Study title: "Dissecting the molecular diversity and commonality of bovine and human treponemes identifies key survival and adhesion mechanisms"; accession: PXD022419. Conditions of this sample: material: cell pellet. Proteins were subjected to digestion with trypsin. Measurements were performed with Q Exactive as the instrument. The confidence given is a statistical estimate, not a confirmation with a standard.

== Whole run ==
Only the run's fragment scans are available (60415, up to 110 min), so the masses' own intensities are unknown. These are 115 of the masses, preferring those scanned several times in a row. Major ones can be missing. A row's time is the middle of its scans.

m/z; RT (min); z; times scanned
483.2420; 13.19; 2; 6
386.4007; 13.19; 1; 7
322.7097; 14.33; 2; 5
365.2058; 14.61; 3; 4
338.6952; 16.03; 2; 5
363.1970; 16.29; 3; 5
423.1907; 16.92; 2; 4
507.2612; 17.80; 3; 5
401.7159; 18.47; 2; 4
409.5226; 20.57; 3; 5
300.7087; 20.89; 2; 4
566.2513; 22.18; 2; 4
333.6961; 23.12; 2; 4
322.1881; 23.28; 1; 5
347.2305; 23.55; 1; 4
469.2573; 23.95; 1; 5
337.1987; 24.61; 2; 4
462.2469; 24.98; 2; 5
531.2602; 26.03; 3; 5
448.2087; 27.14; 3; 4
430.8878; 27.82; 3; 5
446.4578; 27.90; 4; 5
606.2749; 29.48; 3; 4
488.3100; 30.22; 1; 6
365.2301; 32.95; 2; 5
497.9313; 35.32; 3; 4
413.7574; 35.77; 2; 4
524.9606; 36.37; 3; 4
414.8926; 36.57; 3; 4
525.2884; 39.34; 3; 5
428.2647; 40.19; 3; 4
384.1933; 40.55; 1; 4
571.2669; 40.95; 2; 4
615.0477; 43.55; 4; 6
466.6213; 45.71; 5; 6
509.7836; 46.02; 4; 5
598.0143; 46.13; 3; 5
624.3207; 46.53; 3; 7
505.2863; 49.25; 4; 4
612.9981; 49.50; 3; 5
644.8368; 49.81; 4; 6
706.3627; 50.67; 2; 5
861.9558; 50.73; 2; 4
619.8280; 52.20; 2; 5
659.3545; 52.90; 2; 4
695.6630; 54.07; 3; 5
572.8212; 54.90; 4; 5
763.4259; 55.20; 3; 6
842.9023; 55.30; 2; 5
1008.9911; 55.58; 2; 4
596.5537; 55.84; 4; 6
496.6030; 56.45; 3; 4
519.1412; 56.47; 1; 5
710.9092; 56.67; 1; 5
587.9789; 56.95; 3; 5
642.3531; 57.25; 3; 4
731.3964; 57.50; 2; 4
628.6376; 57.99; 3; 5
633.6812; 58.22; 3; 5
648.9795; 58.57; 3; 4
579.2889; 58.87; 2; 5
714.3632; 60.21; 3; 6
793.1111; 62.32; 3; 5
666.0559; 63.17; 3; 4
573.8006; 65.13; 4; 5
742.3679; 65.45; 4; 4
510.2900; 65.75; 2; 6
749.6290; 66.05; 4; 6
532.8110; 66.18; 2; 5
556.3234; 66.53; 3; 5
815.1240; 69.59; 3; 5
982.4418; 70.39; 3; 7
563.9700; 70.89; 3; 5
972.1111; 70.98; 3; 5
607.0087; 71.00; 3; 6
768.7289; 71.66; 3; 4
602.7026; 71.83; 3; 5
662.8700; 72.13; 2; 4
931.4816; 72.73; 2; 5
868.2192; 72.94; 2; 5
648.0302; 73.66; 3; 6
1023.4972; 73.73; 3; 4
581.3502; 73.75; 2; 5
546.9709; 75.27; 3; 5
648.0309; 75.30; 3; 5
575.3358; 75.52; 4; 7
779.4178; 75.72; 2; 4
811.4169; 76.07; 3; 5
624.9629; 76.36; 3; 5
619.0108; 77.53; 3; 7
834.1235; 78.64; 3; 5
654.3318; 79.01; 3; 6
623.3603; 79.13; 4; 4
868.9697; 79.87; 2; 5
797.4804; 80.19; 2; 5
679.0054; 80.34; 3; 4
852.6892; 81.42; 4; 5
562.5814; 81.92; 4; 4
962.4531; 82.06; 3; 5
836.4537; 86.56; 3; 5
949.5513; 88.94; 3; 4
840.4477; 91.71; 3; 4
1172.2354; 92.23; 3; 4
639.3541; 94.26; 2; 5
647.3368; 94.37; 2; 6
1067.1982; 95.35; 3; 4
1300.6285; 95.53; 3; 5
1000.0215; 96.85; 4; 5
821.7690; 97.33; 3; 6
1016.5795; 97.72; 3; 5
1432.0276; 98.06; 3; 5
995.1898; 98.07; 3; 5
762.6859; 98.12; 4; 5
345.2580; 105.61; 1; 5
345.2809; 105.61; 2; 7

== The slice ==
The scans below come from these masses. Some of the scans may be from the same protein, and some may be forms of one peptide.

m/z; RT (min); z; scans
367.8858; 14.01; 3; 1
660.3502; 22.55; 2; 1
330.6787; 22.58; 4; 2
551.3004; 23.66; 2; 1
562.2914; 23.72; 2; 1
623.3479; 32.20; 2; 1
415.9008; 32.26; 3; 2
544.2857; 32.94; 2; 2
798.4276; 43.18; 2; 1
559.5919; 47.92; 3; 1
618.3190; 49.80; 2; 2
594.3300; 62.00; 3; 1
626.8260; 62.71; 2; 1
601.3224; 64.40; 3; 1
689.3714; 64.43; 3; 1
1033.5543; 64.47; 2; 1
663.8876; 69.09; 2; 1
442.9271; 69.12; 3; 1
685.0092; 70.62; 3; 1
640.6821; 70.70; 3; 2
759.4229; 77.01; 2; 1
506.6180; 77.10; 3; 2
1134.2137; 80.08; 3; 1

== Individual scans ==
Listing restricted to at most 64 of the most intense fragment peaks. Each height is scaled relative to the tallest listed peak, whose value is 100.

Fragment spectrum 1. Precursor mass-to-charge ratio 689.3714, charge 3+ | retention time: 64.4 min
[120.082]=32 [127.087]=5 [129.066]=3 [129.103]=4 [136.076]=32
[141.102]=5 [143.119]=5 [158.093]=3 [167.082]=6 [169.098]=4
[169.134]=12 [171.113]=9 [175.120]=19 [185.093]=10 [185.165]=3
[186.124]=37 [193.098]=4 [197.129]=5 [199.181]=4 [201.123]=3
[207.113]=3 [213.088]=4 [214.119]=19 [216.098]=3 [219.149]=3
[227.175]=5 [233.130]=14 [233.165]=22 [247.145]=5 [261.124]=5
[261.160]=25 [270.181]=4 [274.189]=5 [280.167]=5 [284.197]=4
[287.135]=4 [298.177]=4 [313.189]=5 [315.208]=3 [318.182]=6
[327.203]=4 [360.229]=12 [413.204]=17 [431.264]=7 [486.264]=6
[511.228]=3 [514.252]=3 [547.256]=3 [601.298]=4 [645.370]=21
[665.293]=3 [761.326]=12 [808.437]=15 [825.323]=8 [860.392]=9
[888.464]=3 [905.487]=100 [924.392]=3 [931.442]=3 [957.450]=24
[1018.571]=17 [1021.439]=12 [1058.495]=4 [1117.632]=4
Matched peaks: y1 +R at 175.120, y6 at 645.370, y7 +Y at 808.437, y8 +P at 905.487, y9 +L at 1018.571, y10 +V at 1117.632, b2 +NV at 214.119, b3 +L at 327.203, y1-NH3 at 158.093, y8-NH3 at 888.464, a2 at 186.124, int(LG-CO) at 143.119, int(LG) at 171.113, int(SQ) at 216.098, int(PY-CO) at 233.130, int(PY) at 261.124, int(VLG) at 270.181, int(AVL) at 284.197, int(SQA) at 287.135, int(QAL) at 313.189, int(PYSQA) at 547.256, imm(Y) at 136.076
Possible peptides:
1. NVLGYETTAVLPYSQALAR (fairly high)
Likely also present: LFVAVPSLDTPVC[Carbamidomethyl]DM[Oxidation]EVR [z=3] - b2 at 261.160, y2 at 274.189, b3 at 360.229, b4 at 431.264, y5 at 665.293, y6 at 825.323, y7 at 924.392

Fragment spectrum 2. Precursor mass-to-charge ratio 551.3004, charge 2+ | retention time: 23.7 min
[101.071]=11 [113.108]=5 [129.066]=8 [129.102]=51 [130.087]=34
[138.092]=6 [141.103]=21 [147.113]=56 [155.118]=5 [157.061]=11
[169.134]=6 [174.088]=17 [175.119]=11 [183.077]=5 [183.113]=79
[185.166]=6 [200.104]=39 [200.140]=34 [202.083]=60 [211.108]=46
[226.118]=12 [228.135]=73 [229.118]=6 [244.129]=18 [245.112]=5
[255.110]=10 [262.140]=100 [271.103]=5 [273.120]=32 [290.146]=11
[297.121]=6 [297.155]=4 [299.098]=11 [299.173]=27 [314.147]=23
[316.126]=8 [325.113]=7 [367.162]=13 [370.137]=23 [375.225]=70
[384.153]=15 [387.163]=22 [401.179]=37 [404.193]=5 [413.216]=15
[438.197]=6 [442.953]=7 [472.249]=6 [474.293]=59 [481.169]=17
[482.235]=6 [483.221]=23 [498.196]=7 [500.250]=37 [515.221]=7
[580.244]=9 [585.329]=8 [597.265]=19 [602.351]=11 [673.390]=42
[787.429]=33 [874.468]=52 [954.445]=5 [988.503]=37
Matched peaks: y1 +K at 147.113, y2 +D at 262.140, y3 +I at 375.225, y4 +V at 474.293, y5 +Q at 602.351, y6 +A at 673.390, y7 +N at 787.429, y8 +S at 874.468, y9 +N at 988.503, b2 +IN at 228.135, b5 +SNA at 500.250, y1-H2O at 129.102, y1-NH3 at 130.087, y2-H2O at 244.129, y2-NH3 at 245.112, y5-NH3 at 585.329, b2-NH3 at 211.108, b3-H2O at 297.155, b5-H2O at 482.235, b5-NH3 at 483.221, a2 at 200.140, a5 at 472.249, int(NS-CO) at 174.088, int(AQ) at 200.104, int(NS) at 202.083, int(ID) at 229.118, int(SNA-H2O) at 255.110, int(SNA) at 273.120, int(AQV) at 299.173, int(NAQ) at 314.147, int(NSN) at 316.126, int(NSNA) at 387.163, int(SNAQ) at 401.179, int(NAQV) at 413.216, imm(Q) at 101.071
Possible peptides:
1. INSNAQVIDK (high)

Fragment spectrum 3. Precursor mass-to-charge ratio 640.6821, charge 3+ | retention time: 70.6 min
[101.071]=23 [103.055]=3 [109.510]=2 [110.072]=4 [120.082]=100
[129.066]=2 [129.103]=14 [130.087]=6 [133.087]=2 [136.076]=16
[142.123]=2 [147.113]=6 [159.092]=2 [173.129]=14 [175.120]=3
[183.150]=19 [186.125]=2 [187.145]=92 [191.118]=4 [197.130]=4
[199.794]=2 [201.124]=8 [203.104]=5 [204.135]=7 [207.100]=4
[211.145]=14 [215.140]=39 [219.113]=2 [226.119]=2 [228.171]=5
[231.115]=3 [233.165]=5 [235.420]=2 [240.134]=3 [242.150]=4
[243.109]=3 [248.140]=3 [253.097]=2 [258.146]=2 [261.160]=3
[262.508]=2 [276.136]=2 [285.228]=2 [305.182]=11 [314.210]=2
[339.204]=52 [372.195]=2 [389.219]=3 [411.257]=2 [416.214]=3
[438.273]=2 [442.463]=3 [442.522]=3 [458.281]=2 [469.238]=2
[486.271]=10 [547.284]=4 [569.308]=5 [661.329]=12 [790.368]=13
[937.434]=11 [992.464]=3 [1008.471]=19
Matched peaks: y1 +K at 147.113, y2 +G at 204.135, y3 +T at 305.182, y5 +NQ at 547.284, y6 +N at 661.329, y7 +E at 790.368, y8 +F at 937.434, y9 +A at 1008.471, b2 +TI at 215.140, b3 +V at 314.210, b4 +P at 411.257, y1-H2O at 129.103, y1-NH3 at 130.087, y2-H2O at 186.125, y4-NH3 at 416.214, b2-H2O at 197.130, a2 at 187.145, int(PL-CO) at 183.150, int(AF-CO) at 191.118, int(PL) at 211.145, int(AF) at 219.113, int(FI-CO) at 233.165, int(LQ) at 242.150, int(NQ) at 243.109, int(QF-CO) at 248.140, int(FI) at 261.160, int(QF) at 276.136, int(PLQ) at 339.204, int(LQF) at 389.219, int(VPLQ) at 438.273, int(PLQF) at 486.271, imm(Q) at 101.071, imm(F) at 120.082
Possible peptides:
1. TIVPLQFIAFENNQTGK (high)

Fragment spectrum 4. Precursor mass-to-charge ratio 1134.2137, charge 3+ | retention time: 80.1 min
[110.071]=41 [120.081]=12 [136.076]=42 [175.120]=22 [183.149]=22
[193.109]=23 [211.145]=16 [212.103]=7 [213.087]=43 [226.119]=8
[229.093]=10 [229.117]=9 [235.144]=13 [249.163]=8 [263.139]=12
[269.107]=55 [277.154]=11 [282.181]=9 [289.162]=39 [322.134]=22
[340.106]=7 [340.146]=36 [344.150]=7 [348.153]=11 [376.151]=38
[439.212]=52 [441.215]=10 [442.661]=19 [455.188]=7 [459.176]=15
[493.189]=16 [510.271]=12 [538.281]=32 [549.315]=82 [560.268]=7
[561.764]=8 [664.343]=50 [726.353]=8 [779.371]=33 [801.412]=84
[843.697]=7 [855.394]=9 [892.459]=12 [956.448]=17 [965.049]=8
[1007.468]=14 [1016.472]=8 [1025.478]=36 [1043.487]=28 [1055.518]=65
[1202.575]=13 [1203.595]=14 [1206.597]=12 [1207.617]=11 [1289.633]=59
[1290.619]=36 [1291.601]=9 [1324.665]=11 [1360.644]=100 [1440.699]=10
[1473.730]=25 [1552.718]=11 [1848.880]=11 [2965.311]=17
Matched peaks: y1 +R at 175.120, y3 +GG at 289.162, y5 +FI at 549.315, y6 +D at 664.343, y7 +D at 779.371, y8 +I at 892.459, y9 +Y at 1055.518, y10 +F at 1202.575, y11 +S at 1289.633, y12 +A at 1360.644, y13 +L at 1473.730, y16 +PDY at 1848.880, b2 +HM at 269.107, b3 +A at 340.146, b4 +V at 439.212, b5 +V at 538.281, b7 +TS at 726.353, b8 +E at 855.394, b9 +T at 956.448, b10 +S at 1043.487, b13 +PLA at 1324.665, b15 +NN at 1552.718, b3-H2O at 322.134, b10-H2O at 1025.478, b11-H2O(2+) at 561.764, int(PL-CO) at 183.149, int(PL) at 211.145, int(NP) at 212.103, int(PD) at 213.087, int(NN) at 229.093, int(ID) at 229.117, int(YL) at 277.154, int(PLA) at 282.181, int(PDY) at 376.151, int(PLANN) at 510.271, int(PDYLA) at 560.268, imm(H) at 110.071, imm(F) at 120.081, imm(Y) at 136.076
Possible peptides:
1. HMAVVTSETSPLANNPDYLASFYIDDFIGGR (high)

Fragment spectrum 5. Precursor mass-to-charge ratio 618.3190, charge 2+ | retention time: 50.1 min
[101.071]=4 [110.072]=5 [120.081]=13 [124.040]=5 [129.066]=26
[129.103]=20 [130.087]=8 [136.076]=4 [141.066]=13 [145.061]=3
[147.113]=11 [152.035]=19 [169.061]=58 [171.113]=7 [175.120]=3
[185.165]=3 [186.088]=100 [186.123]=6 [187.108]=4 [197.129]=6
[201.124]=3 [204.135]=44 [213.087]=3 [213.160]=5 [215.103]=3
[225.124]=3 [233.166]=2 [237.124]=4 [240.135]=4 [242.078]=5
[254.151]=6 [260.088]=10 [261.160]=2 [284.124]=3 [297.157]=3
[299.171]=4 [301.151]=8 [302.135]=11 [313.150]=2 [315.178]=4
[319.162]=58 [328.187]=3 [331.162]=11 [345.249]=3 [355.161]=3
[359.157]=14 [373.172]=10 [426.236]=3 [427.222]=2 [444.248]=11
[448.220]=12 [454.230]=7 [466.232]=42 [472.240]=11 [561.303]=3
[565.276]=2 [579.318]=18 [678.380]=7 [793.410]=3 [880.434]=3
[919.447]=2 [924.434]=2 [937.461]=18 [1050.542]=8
Matched peaks: y1 +K at 147.113, y2 +G at 204.135, y3 +N[Deamidated] at 319.162, y4 +F at 466.232, y5 +L at 579.318, y6 +V at 678.380, y7 +D at 793.410, y8 +S at 880.434, y9 +G at 937.461, y10 +L at 1050.542, b2 +GQ at 186.088, b3 +L at 299.171, y1-H2O at 129.103, y1-NH3 at 130.087, y2-H2O at 186.123, y2-NH3 at 187.108, y3-H2O at 301.151, y3-NH3 at 302.135, y4-H2O at 448.220, y9-H2O at 919.447, b2-NH3 at 169.061, int(GS) at 145.061, int(LG) at 171.113, int(VL-CO) at 185.165, int(VL) at 213.160, int(DV) at 215.103, int(LF-CO) at 233.166, int(GSD-H2O) at 242.078, int(GSD) at 260.088, int(LF) at 261.160, int(DVL) at 328.187, int(GSDV) at 359.157, int(LGSD) at 373.172, imm(Q) at 101.071, imm(F) at 120.081
Possible peptides:
1. GQLGSDVLFN[Deamidated]GK (high)

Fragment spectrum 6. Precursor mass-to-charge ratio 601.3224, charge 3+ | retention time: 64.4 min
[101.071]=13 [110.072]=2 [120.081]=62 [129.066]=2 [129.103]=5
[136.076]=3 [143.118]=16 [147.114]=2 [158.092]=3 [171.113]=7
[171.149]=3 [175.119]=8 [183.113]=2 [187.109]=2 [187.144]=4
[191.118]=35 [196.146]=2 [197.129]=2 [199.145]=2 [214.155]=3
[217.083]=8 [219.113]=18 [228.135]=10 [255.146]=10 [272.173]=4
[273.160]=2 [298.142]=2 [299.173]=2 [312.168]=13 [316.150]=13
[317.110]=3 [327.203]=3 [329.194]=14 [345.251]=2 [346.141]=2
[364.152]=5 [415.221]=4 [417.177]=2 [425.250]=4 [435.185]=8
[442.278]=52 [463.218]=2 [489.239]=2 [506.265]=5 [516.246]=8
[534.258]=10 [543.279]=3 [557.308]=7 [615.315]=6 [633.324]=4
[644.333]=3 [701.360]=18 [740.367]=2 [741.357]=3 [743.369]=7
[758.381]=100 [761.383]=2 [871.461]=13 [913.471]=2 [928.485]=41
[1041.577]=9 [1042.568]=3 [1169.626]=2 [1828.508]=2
Matched peaks: y1 +R at 175.119, y2 +P at 272.173, y3 +G at 329.194, y4 +L at 442.278, y5 +D at 557.308, y6 +S at 644.333, y7 +G at 701.360, y8 +G at 758.381, y9 +I at 871.461, y10 +G at 928.485, y11 +I at 1041.577, y12 +Q at 1169.626, b2 +AF at 219.113, b4 +TD at 435.185, b5 +V at 534.258, b6 +V at 633.324, b7 +Q at 761.383, y1-NH3 at 158.092, y2-NH3 at 255.146, y3-NH3 at 312.168, y4-NH3 at 425.250, y8-H2O at 740.367, y8-NH3 at 741.357, b4-H2O at 417.177, b5-H2O at 516.246, b6-H2O at 615.315, b7-H2O at 743.369, b9-H2O at 913.471, a2 at 191.118, a5 at 506.265, int(IG-CO) at 143.118, int(IG) at 171.113, int(VV-CO) at 171.149, int(VV) at 199.145, int(TD) at 217.083, int(VQ) at 228.135, int(TDV-H2O) at 298.142, int(QIG) at 299.173, int(TDV) at 316.150, int(GGSD) at 317.110, int(VVQ) at 327.203, int(FTD-H2O) at 346.141, int(FTD) at 364.152, int(TDVV) at 415.221, int(FTDV) at 463.218, imm(Q) at 101.071, imm(F) at 120.081
Possible peptides:
1. AFTDVVQIGIGGSDLGPR (high)

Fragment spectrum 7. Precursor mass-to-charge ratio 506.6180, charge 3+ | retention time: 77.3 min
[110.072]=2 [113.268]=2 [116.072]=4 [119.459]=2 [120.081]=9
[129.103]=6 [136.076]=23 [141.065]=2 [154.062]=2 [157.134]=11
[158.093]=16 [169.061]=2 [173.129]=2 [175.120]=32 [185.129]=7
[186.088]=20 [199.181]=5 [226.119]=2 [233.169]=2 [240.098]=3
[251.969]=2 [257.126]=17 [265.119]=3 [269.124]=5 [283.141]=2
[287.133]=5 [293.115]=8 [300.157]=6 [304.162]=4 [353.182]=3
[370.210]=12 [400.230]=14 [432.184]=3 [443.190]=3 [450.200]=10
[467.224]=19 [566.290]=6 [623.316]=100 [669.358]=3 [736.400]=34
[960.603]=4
Matched peaks: y1 +R at 175.120, y2 +E at 304.162, y3 +Y at 467.224, y4 +V at 566.290, y5 +G at 623.316, y6 +I at 736.400, b2 +NA at 186.088, b3 +A at 257.126, b4 +L at 370.210, b7 +LDA at 669.358, y2-NH3 at 287.133, y3-NH3 at 450.200, b2-NH3 at 169.061, b3-NH3 at 240.098, b4-NH3 at 353.182, a2 at 158.093, int(AL-CO) at 157.134, int(AL) at 185.129, int(YE-CO) at 265.119, int(YE) at 293.115, int(LDA) at 300.157, imm(Y) at 136.076
Possible peptides:
1. NAALLDALIGVYER (high)

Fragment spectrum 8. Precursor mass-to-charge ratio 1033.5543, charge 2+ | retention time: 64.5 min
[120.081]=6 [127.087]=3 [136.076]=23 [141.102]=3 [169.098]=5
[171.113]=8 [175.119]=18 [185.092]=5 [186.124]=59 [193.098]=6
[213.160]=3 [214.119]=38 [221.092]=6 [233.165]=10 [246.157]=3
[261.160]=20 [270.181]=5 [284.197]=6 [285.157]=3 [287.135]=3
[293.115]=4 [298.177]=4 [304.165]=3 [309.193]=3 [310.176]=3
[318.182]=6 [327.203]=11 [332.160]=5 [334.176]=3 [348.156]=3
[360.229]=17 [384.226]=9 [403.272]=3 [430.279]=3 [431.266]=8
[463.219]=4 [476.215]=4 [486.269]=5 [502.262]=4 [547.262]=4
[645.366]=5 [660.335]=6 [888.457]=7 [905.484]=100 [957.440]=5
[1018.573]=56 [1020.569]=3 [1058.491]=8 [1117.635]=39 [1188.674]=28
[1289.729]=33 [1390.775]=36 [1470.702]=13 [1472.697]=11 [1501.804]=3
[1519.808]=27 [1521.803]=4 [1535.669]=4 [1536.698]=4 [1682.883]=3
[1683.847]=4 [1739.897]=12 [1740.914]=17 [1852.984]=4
Same neutral mass as scan 1, at another charge and at about the same time. Shared peaks include that scan's b2, b3, y1, y6, y8, y9 and y10.
Matched peaks: y1 +R at 175.119, y2 +A at 246.157, y4 +AL at 430.279, y6 +SQ at 645.366, y8 +PY at 905.484, y9 +L at 1018.573, y10 +V at 1117.635, y11 +A at 1188.674, y12 +T at 1289.729, y13 +T at 1390.775, y14 +E at 1519.808, y15 +Y at 1682.883, y16 +G at 1739.897, y17 +L at 1852.984, b2 +NV at 214.119, b3 +L at 327.203, b4 +G at 384.226, y8-NH3 at 888.457, y14-H2O at 1501.804, b3-H2O at 309.193, b3-NH3 at 310.176, a2 at 186.124, int(LG) at 171.113, int(GY-CO) at 193.098, int(VL) at 213.160, int(GY) at 221.092, int(VLG) at 270.181, int(AVL) at 284.197, int(SQA) at 287.135, int(YE) at 293.115, int(LGY) at 334.176, int(PYS) at 348.156, int(LGYE) at 463.219, int(PYSQ) at 476.215, int(PYSQAL) at 660.335, imm(Y) at 136.076, y16+i at 1740.914
Possible peptides:
1. NVLGYETTAVLPYSQALAR (high)

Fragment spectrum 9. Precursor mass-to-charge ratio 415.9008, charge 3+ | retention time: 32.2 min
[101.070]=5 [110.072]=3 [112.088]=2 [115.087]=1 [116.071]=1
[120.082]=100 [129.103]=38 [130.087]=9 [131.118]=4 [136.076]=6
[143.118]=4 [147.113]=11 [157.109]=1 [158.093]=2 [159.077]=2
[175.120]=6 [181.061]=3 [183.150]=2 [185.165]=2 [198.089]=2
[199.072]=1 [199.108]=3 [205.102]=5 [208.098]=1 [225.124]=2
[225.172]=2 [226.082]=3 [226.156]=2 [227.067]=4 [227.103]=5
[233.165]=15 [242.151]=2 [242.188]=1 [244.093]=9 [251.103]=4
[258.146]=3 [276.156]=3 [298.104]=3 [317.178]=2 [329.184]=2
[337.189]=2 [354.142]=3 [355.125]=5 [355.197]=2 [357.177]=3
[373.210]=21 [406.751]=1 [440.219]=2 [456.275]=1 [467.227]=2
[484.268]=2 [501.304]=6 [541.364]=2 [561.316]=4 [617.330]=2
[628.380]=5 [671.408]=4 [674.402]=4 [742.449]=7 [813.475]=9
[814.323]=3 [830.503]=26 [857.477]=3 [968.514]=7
Matched peaks: y1 +K at 147.113, y2 +E at 276.156, y3 +P at 373.210, y4 +K at 501.304, y6 +GL at 671.408, y7 +A at 742.449, y8 +D at 857.477, y9(3+) +Q at 329.184, y1-H2O at 129.103, y1-NH3 at 130.087, y2-H2O at 258.146, y3-H2O at 355.197, y4-H2O(2+) at 242.151, y9-NH3 at 968.514, a2 at 233.165, int(PE-CO) at 199.108, int(KP) at 226.156, int(PE) at 227.103, int(LK) at 242.188, int(QD) at 244.093, int(LQD) at 357.177, imm(Q) at 101.070, imm(F) at 120.082
Possible peptides:
1. FLQDAGLKPEK (high)

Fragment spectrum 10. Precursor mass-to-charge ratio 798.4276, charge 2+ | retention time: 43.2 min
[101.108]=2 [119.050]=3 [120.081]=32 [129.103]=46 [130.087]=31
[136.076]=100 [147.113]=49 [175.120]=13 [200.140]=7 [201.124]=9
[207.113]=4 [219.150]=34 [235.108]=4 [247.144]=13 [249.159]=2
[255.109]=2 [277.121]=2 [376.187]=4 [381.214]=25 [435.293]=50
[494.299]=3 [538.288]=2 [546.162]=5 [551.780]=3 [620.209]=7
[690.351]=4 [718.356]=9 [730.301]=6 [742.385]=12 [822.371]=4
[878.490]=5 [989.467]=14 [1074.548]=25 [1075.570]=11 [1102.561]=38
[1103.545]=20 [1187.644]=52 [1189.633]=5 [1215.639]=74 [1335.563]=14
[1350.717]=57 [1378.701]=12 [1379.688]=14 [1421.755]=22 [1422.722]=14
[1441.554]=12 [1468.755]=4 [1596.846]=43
Matched peaks: y1 +K at 147.113, y3 +YA at 381.214, y4 +L at 494.299, b2 +VF at 247.144, b3 +E at 376.187, b6 +GER at 718.356, b9 +PSS at 989.467, b10 +L at 1102.561, b10(2+) at 551.780, b11 +L at 1215.639, b12 +Y at 1378.701, y1-H2O at 129.103, y1-NH3 at 130.087, y2-H2O at 200.140, y2-NH3 at 201.124, a2 at 219.150, a11 at 1187.644, int(YA-CO) at 207.113, int(YA) at 235.108, int(FE) at 277.121, imm(K) at 101.108, imm(F) at 120.081, imm(Y) at 136.076
Possible peptides:
1. VFEGERPSSLLYAK (high)

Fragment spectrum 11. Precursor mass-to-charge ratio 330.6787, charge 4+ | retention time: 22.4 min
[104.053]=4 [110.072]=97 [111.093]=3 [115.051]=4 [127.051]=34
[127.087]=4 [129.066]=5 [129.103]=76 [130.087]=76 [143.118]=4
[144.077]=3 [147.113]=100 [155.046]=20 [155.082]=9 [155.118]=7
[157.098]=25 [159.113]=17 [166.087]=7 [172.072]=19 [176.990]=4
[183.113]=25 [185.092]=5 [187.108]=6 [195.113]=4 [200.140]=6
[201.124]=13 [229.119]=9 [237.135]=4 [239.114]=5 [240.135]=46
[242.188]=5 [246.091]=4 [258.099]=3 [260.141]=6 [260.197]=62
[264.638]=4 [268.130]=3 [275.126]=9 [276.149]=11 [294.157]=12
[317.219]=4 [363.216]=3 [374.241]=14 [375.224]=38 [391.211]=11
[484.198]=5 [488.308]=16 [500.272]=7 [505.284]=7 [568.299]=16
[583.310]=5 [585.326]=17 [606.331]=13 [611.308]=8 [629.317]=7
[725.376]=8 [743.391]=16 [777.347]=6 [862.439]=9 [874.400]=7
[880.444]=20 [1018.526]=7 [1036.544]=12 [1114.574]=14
Matched peaks: y1 +K at 147.113, y2 +I at 260.197, y3 +G at 317.219, y3(2+) at 159.113, y4 +G at 374.241, y5 +M at 505.284, y6 +T at 606.331, y7 +H at 743.391, y8 +H at 880.444, y8(3+) at 294.157, y10 +GV at 1036.544, b2 +VS at 187.108, y1-H2O at 129.103, y1-NH3 at 130.087, y2-H2O at 242.188, y7-H2O at 725.376, y8-H2O at 862.439, y10-H2O at 1018.526, int(GG) at 115.051, int(PG-CO) at 127.087, int(PG) at 155.082, int(GV) at 157.098, int(SP) at 185.092, int(VH) at 237.135, int(HT) at 239.114, int(MGG) at 246.091, int(HH) at 275.126, int(PGVH) at 391.211, int(PGVHHT) at 629.317, imm(M) at 104.053, imm(H) at 110.072
Possible peptides:
1. VSPGVHHTMGGIK (high)

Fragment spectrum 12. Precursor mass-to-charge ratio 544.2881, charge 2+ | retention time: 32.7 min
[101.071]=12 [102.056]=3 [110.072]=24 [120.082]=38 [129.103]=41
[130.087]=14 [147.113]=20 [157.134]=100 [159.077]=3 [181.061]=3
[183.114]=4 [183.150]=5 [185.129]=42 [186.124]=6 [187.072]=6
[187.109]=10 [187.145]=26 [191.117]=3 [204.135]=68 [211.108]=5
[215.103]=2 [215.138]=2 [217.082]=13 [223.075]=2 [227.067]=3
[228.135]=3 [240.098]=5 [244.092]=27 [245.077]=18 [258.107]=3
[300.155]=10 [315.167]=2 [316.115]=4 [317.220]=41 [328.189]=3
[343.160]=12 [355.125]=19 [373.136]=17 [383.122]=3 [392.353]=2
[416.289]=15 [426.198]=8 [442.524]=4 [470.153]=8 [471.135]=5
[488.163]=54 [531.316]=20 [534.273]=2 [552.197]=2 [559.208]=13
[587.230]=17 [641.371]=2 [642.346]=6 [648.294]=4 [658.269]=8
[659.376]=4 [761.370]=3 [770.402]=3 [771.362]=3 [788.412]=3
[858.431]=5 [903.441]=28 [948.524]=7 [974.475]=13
Matched peaks: y1 +K at 147.113, y2 +G at 204.135, y3 +I at 317.220, y4 +V at 416.289, y5 +D at 531.316, y6 +Q at 659.376, y7 +E at 788.412, y8 +D at 903.441, y9 +A at 974.475, b2 +LA at 185.129, b3 +D at 300.155, b7 at 771.362, y1-H2O at 129.103, y1-NH3 at 130.087, y2-H2O at 186.124, y2-NH3 at 187.109, y6-H2O at 641.371, y6-NH3 at 642.346, y7-H2O at 770.402, a2 at 157.134, int(AD-CO) at 159.077, int(AD) at 187.072, int(DV) at 215.103, int(DE-CO) at 217.082, int(DE-H2O) at 227.067, int(EQ-H2O) at 240.098, int(QD) at 244.092, int(DE) at 245.077, int(EQ) at 258.107, int(ADE) at 316.115, int(DVI) at 328.189, int(QDV) at 343.160, int(DEQ-H2O) at 355.125, int(DEQ) at 373.136, int(DEQD) at 488.163, imm(Q) at 101.071, imm(E) at 102.056
Possible peptides:
1. LADEQDVIGK (high)

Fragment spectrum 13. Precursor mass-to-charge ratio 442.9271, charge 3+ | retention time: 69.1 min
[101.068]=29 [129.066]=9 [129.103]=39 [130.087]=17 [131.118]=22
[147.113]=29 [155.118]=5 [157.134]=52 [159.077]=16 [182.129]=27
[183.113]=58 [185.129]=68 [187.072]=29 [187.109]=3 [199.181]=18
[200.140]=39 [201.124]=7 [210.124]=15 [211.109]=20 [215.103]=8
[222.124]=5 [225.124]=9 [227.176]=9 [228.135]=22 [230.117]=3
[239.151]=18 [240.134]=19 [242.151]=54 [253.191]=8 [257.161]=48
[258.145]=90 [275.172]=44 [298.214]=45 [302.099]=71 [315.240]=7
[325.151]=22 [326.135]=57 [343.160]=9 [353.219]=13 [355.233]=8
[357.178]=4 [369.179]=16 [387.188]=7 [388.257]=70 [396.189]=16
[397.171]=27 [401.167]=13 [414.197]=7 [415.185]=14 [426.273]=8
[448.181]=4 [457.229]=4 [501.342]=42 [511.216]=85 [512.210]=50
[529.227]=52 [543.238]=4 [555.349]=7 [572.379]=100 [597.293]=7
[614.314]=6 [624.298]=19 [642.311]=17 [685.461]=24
Matched peaks: y1 +K at 147.113, y2 +Q at 275.172, y3 +L at 388.257, y4 +L at 501.342, y5 +A at 572.379, y6 +L at 685.461, b2 +QV at 228.135, b3 +D at 343.160, b4 +A at 414.197, b5 +D at 529.227, b6 +I at 642.311, y1-H2O at 129.103, y1-NH3 at 130.087, y2-H2O at 257.161, y2-NH3 at 258.145, y5-NH3 at 555.349, b2-H2O at 210.124, b2-NH3 at 211.109, b3-H2O at 325.151, b3-NH3 at 326.135, b4-H2O at 396.189, b4-NH3 at 397.171, b5-H2O at 511.216, b6-H2O at 624.298, a2 at 200.140, a6 at 614.314, int(LA-CO) at 157.134, int(DA-CO) at 159.077, int(LA) at 185.129, int(DA) at 187.072, int(VD-CO) at 187.109, int(IL-CO) at 199.181, int(VD) at 215.103, int(IL) at 227.176, int(LQ) at 242.151, int(ILA) at 298.214, int(DAD) at 302.099, int(LLQ) at 355.233, int(VDAD) at 401.167, int(DADI) at 415.185, int(ALLQ) at 426.273
Possible peptides:
1. QVDADILALLQK (high)

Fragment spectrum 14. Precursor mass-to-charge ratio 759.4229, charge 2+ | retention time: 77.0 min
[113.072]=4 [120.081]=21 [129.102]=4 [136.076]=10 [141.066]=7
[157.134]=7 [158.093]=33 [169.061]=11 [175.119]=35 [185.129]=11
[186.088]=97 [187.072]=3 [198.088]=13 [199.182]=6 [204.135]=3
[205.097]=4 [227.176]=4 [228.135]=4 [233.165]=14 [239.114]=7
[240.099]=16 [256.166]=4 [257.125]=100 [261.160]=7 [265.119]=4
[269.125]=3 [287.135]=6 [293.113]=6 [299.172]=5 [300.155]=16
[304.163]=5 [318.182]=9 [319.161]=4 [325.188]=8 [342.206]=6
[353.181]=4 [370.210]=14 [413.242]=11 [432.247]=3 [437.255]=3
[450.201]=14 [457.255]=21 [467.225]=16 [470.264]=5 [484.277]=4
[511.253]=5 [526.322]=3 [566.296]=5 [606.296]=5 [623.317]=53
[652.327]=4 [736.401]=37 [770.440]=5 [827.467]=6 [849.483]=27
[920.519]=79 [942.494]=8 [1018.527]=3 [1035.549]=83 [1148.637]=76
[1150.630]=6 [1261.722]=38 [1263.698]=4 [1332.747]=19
Same neutral mass as scan 7, at another charge and at about the same time. The peaks in common include that scan's b3, b4, y1, y2, y3, y4, y5 and y6.
Matched peaks: y1 +R at 175.119, y2 +E at 304.163, y3 +Y at 467.225, y4 +V at 566.296, y5 +G at 623.317, y6 +I at 736.401, y7 +L at 849.483, y8 +A at 920.519, y9 +D at 1035.549, y10 +L at 1148.637, y11 +L at 1261.722, y12 +A at 1332.747, b2 +NA at 186.088, b3 +A at 257.125, b4 +L at 370.210, y2-NH3 at 287.135, y3-NH3 at 450.201, y5-NH3 at 606.296, y9-NH3 at 1018.527, b2-NH3 at 169.061, b3-H2O at 239.114, b3-NH3 at 240.099, b4-NH3 at 353.181, b7-NH3 at 652.327, a2 at 158.093, int(AL-CO) at 157.134, int(AL) at 185.129, int(DA) at 187.072, int(LL-CO) at 199.182, int(LL) at 227.176, int(AAL) at 256.166, int(YE-CO) at 265.119, int(YE) at 293.113, int(LDA) at 300.155, int(LLD) at 342.206, int(ALLD) at 413.242, imm(Y) at 136.076
Possible peptides:
1. NAALLDALIGVYER (high)

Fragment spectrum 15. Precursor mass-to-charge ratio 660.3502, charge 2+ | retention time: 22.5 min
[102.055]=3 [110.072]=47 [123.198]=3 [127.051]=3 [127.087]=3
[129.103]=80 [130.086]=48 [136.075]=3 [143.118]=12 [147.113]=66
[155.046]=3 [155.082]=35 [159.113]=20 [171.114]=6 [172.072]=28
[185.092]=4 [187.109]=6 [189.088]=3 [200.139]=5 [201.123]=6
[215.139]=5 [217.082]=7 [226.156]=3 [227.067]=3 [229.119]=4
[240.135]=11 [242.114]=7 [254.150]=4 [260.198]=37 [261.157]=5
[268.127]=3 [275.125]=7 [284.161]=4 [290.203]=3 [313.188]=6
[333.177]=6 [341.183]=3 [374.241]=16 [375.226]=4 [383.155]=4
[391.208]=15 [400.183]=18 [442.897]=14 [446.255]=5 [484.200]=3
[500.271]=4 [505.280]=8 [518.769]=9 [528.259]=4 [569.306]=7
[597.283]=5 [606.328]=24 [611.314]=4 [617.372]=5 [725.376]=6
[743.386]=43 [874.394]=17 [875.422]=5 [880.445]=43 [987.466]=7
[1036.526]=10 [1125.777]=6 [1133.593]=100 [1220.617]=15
The same neutral mass as scan 11, at another charge and at about the same time. The peaks in common include that scan's y1, y2, y4, y5, y6, y7, y8 and y10.
Matched peaks: y1 +K at 147.113, y2 +I at 260.198, y4 +GG at 374.241, y5 +M at 505.280, y6 +T at 606.328, y7 +H at 743.386, y8 +H at 880.445, y10 +GV at 1036.526, y10(2+) at 518.769, y11 +P at 1133.593, y12 +S at 1220.617, b2 +VS at 187.109, b3 +P at 284.161, b4 +G at 341.183, y1-H2O at 129.103, y1-NH3 at 130.086, y7-H2O at 725.376, a2 at 159.113, a4 at 313.188, int(PG-CO) at 127.087, int(GI-CO) at 143.118, int(PG) at 155.082, int(GI) at 171.114, int(SP) at 185.092, int(SPG) at 242.114, int(PGV) at 254.150, int(HH) at 275.125, int(PGVH) at 391.208, imm(H) at 110.072
Possible peptides:
1. VSPGVHHTMGGIK (high)

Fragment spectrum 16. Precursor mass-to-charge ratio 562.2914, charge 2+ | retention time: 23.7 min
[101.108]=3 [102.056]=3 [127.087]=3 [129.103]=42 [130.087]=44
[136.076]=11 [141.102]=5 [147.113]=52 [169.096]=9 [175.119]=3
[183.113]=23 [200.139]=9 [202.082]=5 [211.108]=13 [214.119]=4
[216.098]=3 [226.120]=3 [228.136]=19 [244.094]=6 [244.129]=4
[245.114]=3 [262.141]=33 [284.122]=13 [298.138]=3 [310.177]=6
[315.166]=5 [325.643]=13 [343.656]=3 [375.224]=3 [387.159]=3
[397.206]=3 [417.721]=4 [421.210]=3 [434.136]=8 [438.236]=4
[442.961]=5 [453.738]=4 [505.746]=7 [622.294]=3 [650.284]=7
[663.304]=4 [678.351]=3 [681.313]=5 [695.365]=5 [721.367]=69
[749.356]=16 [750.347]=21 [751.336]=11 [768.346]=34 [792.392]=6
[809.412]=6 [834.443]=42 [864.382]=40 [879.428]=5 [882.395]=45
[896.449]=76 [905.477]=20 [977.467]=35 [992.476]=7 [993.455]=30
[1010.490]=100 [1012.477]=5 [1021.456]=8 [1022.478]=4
Matched peaks: nothing assigned
Possible peptides: unidentified

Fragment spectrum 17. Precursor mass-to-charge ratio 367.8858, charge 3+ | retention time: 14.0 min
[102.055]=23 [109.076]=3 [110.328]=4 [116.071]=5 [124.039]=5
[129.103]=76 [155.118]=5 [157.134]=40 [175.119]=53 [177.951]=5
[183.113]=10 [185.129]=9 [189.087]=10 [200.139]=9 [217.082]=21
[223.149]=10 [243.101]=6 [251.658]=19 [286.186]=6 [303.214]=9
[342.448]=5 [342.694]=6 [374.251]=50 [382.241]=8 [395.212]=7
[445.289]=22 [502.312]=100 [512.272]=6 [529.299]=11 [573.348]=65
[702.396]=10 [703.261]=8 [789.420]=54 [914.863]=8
Matched peaks: y1 +R at 175.119, y2 +K at 303.214, y3 +A at 374.251, y4 +A at 445.289, y4(2+) at 223.149, y5 +G at 502.312, y5(2+) at 251.658, y6 +A at 573.348, y7 +E at 702.396, y8 +S at 789.420, y8(2+) at 395.212, b2 +KA at 200.139, b5 +LSE at 529.299, y2-NH3 at 286.186, y7-H2O(2+) at 342.694, b2-NH3 at 183.113, b4-H2O at 382.241, b5-NH3 at 512.272, int(AL-CO) at 157.134, int(AL) at 185.129, int(SE-CO) at 189.087, int(SE) at 217.082, imm(E) at 102.055
Possible peptides:
1. KALSEAGAAKR (high)

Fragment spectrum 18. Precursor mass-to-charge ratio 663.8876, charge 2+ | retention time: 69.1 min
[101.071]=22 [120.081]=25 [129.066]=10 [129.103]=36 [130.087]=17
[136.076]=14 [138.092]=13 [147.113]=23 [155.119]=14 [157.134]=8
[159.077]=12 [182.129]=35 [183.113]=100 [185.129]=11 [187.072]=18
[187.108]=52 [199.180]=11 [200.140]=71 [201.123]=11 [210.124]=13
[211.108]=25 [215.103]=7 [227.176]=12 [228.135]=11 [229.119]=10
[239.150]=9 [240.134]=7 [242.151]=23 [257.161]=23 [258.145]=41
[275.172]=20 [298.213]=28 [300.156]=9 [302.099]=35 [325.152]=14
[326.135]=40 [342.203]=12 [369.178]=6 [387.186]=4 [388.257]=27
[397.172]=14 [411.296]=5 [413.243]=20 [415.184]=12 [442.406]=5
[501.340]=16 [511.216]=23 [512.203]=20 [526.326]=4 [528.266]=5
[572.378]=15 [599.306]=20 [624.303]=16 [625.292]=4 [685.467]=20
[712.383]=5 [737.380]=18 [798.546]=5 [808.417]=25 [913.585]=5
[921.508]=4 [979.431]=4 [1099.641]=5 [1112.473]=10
Same neutral mass as scan 13, at another charge and at about the same time. The peaks in common include that scan's b2, y1, y2, y3, y4, y5 and y6.
Matched peaks: y1 +K at 147.113, y2 +Q at 275.172, y3 +L at 388.257, y4 +L at 501.340, y5 +A at 572.378, y6 +L at 685.467, y7 +I at 798.546, y10 +DAD at 1099.641, b2 +QV at 228.135, y1-H2O at 129.103, y1-NH3 at 130.087, y2-H2O at 257.161, y2-NH3 at 258.145, b2-H2O at 210.124, b2-NH3 at 211.108, b3-H2O at 325.152, b3-NH3 at 326.135, b4-NH3 at 397.172, b5-H2O at 511.216, b5-NH3 at 512.203, b6-H2O at 624.303, b6-NH3 at 625.292, b7-H2O at 737.380, b8-H2O at 808.417, b9-H2O at 921.508, a1 at 101.071, a2 at 200.140, int(LA-CO) at 157.134, int(DA-CO) at 159.077, int(LA) at 185.129, int(DA) at 187.072, int(VD-CO) at 187.108, int(IL-CO) at 199.180, int(DI-CO) at 201.123, int(VD) at 215.103, int(IL) at 227.176, int(DI) at 229.119, int(LQ) at 242.151, int(ILA) at 298.213, int(ADI) at 300.156, int(DAD) at 302.099, int(DIL) at 342.203, int(ILAL) at 411.296, int(ADIL) at 413.243, int(DADI) at 415.184
Possible peptides:
1. QVDADILALLQK (high)

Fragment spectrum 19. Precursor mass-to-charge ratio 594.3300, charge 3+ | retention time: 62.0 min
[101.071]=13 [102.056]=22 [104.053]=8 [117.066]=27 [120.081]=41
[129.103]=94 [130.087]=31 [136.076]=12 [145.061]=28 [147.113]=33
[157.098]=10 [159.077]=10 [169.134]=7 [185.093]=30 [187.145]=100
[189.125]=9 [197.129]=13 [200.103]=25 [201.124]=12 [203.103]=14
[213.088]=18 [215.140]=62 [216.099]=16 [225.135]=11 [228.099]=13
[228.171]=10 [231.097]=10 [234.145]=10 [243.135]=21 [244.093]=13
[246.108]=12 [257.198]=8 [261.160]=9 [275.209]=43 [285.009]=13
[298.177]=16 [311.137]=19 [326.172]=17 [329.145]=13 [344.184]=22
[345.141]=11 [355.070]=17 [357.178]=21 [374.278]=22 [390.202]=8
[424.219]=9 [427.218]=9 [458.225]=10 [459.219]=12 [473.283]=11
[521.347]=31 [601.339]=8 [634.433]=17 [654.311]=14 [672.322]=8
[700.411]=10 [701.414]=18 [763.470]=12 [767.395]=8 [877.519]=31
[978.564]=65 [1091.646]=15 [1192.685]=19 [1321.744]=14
Matched peaks: y1 +K at 147.113, y2 +K at 275.209, y3 +V at 374.278, y4 +F at 521.347, y5 +L at 634.433, y6 +E at 763.470, y7 +N at 877.519, y8 +T at 978.564, y9 +L at 1091.646, y11 +ET at 1321.744, b2 +SG at 145.061, b3 +T at 246.108, y1-H2O at 129.103, y1-NH3 at 130.087, y2-H2O at 257.198, b3-H2O at 228.099, b4-H2O at 329.145, b7-H2O at 672.322, a2 at 117.066, int(TLE-H2O) at 326.172, int(TLE) at 344.184, int(TNE) at 345.141, int(NEL) at 357.178, int(ELF) at 390.202, int(LTNE) at 458.225, imm(E) at 102.056, imm(F) at 120.081
Possible peptides:
1. SGTTLETLTNELFVKK (high)

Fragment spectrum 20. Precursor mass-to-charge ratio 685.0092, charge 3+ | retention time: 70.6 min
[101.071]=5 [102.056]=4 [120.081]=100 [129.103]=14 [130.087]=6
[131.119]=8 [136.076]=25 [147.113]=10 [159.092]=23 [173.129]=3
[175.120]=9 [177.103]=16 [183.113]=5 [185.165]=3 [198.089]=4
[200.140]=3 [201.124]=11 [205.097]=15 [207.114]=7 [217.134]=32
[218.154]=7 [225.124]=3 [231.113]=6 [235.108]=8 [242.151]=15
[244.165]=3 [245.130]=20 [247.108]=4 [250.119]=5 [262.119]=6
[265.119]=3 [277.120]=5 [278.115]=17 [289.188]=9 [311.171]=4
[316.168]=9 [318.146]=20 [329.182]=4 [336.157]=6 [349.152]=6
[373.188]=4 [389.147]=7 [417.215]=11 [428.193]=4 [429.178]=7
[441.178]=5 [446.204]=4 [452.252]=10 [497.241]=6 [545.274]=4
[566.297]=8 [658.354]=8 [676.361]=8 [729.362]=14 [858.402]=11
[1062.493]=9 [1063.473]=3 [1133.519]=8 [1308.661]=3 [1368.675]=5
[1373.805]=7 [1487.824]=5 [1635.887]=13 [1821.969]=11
Matched peaks: y1 +K at 147.113, y2 +A at 218.154, y3 +A at 289.188, y4 +Y at 452.252, y5 +N at 566.297, y6 +Y at 729.362, y7 +E at 858.402, y9 +GF at 1062.493, y10 +A at 1133.519, b2 +IQ at 242.151, b3 +S at 329.182, b6 +FTV at 676.361, y1-H2O at 129.103, y1-NH3 at 130.087, y2-H2O at 200.140, y2-NH3 at 201.124, b2-NH3 at 225.124, b3-H2O at 311.171, b6-H2O at 658.354, int(GF-CO) at 177.103, int(GF) at 205.097, int(SF-CO) at 207.114, int(PF-CO) at 217.134, int(SF) at 235.108, int(PF) at 245.130, int(YN-CO) at 250.119, int(FE) at 277.120, int(YN) at 278.115, int(PFA) at 316.168, int(SFT-H2O) at 318.146, int(SFT) at 336.157, int(NYA) at 349.152, int(PFAG) at 373.188, int(YNY) at 441.178, imm(Q) at 101.071, imm(E) at 102.056, imm(F) at 120.081, imm(Y) at 136.076
Possible peptides:
1. IQSFTVPFAGFEYNYAAK (high)

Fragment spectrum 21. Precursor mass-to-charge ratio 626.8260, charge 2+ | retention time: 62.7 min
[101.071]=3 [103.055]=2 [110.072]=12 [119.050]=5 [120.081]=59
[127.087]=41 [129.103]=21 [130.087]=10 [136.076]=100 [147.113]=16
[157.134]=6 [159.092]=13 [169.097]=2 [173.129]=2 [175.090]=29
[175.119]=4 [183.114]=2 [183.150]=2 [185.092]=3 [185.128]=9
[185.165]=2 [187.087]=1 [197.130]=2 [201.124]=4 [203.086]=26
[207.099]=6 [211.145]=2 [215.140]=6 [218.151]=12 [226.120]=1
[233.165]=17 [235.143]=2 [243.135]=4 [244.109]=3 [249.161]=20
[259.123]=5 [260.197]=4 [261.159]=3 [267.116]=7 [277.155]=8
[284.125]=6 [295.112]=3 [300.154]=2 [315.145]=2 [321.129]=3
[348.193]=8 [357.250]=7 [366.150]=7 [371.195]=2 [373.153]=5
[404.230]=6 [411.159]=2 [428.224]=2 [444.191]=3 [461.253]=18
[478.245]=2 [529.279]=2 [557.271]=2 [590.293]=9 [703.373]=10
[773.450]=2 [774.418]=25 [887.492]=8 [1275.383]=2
Matched peaks: y1 +K at 147.113, y2 +A at 218.151, y3 +W at 404.230, y4 +G at 461.253, y5 +E at 590.293, y6 +L at 703.373, y7 +A at 774.418, b2 +AM at 203.086, b3 +Y at 366.150, y1-H2O at 129.103, y1-NH3 at 130.087, y2-NH3 at 201.124, a2 at 175.090, int(LA-CO) at 157.134, int(LA) at 185.128, int(LE-CO) at 215.140, int(LE) at 243.135, int(GW) at 244.109, int(YL-CO) at 249.161, int(MY-CO) at 267.116, int(YL) at 277.155, int(MY) at 295.112, int(LEG) at 300.154, int(GWA) at 315.145, int(YLA) at 348.193, int(ALEG) at 371.195, int(EGW) at 373.153, int(EGWA) at 444.191, imm(Y) at 136.076, imm(W) at 159.092
Possible peptides:
1. AMYLALEGWAK (high)

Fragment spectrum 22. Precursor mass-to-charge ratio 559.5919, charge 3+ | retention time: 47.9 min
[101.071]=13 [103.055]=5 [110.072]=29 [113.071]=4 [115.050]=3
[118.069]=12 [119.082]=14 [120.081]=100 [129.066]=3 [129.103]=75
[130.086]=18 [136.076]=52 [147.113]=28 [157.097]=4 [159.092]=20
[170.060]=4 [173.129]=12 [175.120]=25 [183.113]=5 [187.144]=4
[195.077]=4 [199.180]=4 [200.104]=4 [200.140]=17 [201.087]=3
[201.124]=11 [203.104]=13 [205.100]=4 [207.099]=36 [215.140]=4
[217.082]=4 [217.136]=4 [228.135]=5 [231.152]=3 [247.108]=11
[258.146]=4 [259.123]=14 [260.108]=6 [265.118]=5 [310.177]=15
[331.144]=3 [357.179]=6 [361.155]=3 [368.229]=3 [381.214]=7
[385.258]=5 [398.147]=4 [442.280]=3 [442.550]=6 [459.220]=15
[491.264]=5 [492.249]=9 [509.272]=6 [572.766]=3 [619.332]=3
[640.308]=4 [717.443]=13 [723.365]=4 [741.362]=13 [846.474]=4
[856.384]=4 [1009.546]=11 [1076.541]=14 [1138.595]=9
Matched peaks: y1 +K at 147.113, y2 +Y at 310.177, y3 +A at 381.214, y4 +Q at 509.272, y5 +M at 640.308, y6 +T at 741.362, y7 +D at 856.384, y1-H2O at 129.103, y1-NH3 at 130.086, y4-H2O at 491.264, y4-NH3 at 492.249, int(MQA) at 331.144, int(TMQ) at 361.155, imm(Q) at 101.071, imm(F) at 120.081, imm(Y) at 136.076, imm(W) at 159.092
Possible peptides:
1. MKWNNFDTMQAYK (high)

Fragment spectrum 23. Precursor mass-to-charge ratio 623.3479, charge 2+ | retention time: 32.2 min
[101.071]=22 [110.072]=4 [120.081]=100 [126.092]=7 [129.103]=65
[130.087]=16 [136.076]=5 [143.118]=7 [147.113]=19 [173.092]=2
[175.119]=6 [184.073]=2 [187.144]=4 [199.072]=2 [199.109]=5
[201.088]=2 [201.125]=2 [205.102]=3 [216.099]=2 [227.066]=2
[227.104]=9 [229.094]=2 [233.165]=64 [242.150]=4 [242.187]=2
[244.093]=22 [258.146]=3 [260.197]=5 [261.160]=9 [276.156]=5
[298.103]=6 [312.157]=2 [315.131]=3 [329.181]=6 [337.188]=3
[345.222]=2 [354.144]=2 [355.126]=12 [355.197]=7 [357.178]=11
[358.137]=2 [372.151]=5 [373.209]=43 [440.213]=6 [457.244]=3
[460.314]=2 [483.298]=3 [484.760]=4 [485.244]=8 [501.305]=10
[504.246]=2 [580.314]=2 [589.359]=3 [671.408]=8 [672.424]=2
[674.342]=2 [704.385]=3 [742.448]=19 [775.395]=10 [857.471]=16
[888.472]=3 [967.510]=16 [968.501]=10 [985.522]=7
The same neutral mass as scan 9, at another charge and at about the same time. The peaks in common include scan 9's y1, y2, y3, y4, y6, y7 and y8.
Matched peaks: y1 +K at 147.113, y2 +E at 276.156, y3 +P at 373.209, y4 +K at 501.305, y6 +GL at 671.408, y7 +A at 742.448, y8 +D at 857.471, y9 +Q at 985.522, b2 +FL at 261.160, b4 +QD at 504.246, y1-H2O at 129.103, y1-NH3 at 130.087, y2-H2O at 258.146, y3-H2O at 355.197, y4-H2O at 483.298, y9-H2O at 967.510, y9-NH3 at 968.501, y9-NH3(2+) at 484.760, a2 at 233.165, int(PE-CO) at 199.109, int(QD-CO) at 216.099, int(PE) at 227.104, int(LQ) at 242.150, int(LK) at 242.187, int(QD) at 244.093, int(QDA) at 315.131, int(LQD) at 357.178, int(QDAG) at 372.151, imm(Q) at 101.071, imm(F) at 120.081
Possible peptides:
1. FLQDAGLKPEK (high)

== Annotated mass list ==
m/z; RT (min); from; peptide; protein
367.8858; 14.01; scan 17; KALSEAGAAKR; pgi
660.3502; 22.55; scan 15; VSPGVHHTMGGIK; Urocanate reductase (A0AAE6ISU1)
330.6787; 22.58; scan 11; VSPGVHHTMGGIK; Urocanate reductase (A0AAE6ISU1)
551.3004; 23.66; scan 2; INSNAQVIDK; Urocanate reductase (A0AAE6ISU1)
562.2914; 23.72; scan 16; unknown; -
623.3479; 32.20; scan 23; FLQDAGLKPEK; pgi
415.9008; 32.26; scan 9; FLQDAGLKPEK; pgi
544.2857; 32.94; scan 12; LADEQDVIGK; pgi
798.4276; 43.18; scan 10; VFEGERPSSLLYAK; pgi
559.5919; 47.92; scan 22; MKWNNFDTMQAYK; pgi
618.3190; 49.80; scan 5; GQLGSDVLFN[Deamidated]GK; pgi
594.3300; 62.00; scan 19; SGTTLETLTNELFVKK; pgi
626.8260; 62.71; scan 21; AMYLALEGWAK; pgi
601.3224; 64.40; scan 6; AFTDVVQIGIGGSDLGPR; pgi
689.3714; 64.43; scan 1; NVLGYETTAVLPYSQALAR; pgi
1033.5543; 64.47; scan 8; NVLGYETTAVLPYSQALAR; pgi
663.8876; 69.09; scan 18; QVDADILALLQK; pgi
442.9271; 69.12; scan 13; QVDADILALLQK; pgi
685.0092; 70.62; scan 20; IQSFTVPFAGFEYNYAAK; pgi
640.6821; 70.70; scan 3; TIVPLQFIAFENNQTGK; pgi
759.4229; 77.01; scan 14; NAALLDALIGVYER; pgi
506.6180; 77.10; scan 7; NAALLDALIGVYER; pgi
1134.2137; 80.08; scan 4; HMAVVTSETSPLANNPDYLASFYIDDFIGGR; pgi

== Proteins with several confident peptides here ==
- Scans 1, 3, 4, 5, 6, 7, 8, 9, 10, 12, 13, 14, 17, 18, 19, 20, 21, 22 and 23: 15 peptides of Glucose-6-phosphate isomerase (pgi, A0A0B7H033, Treponema phagedenis). These scans cover residues 1-13, 25-75, 100-111, 143-171, 211-268, 311-343, 396-412 and 448-461 of its 525 residues.
- Scans 2, 11 and 15: 2 peptides of Urocanate reductase (FUT82_06015, A0AAE6ISU1, Treponema phagedenis). These scans cover residues 542-564 of its 613 residues.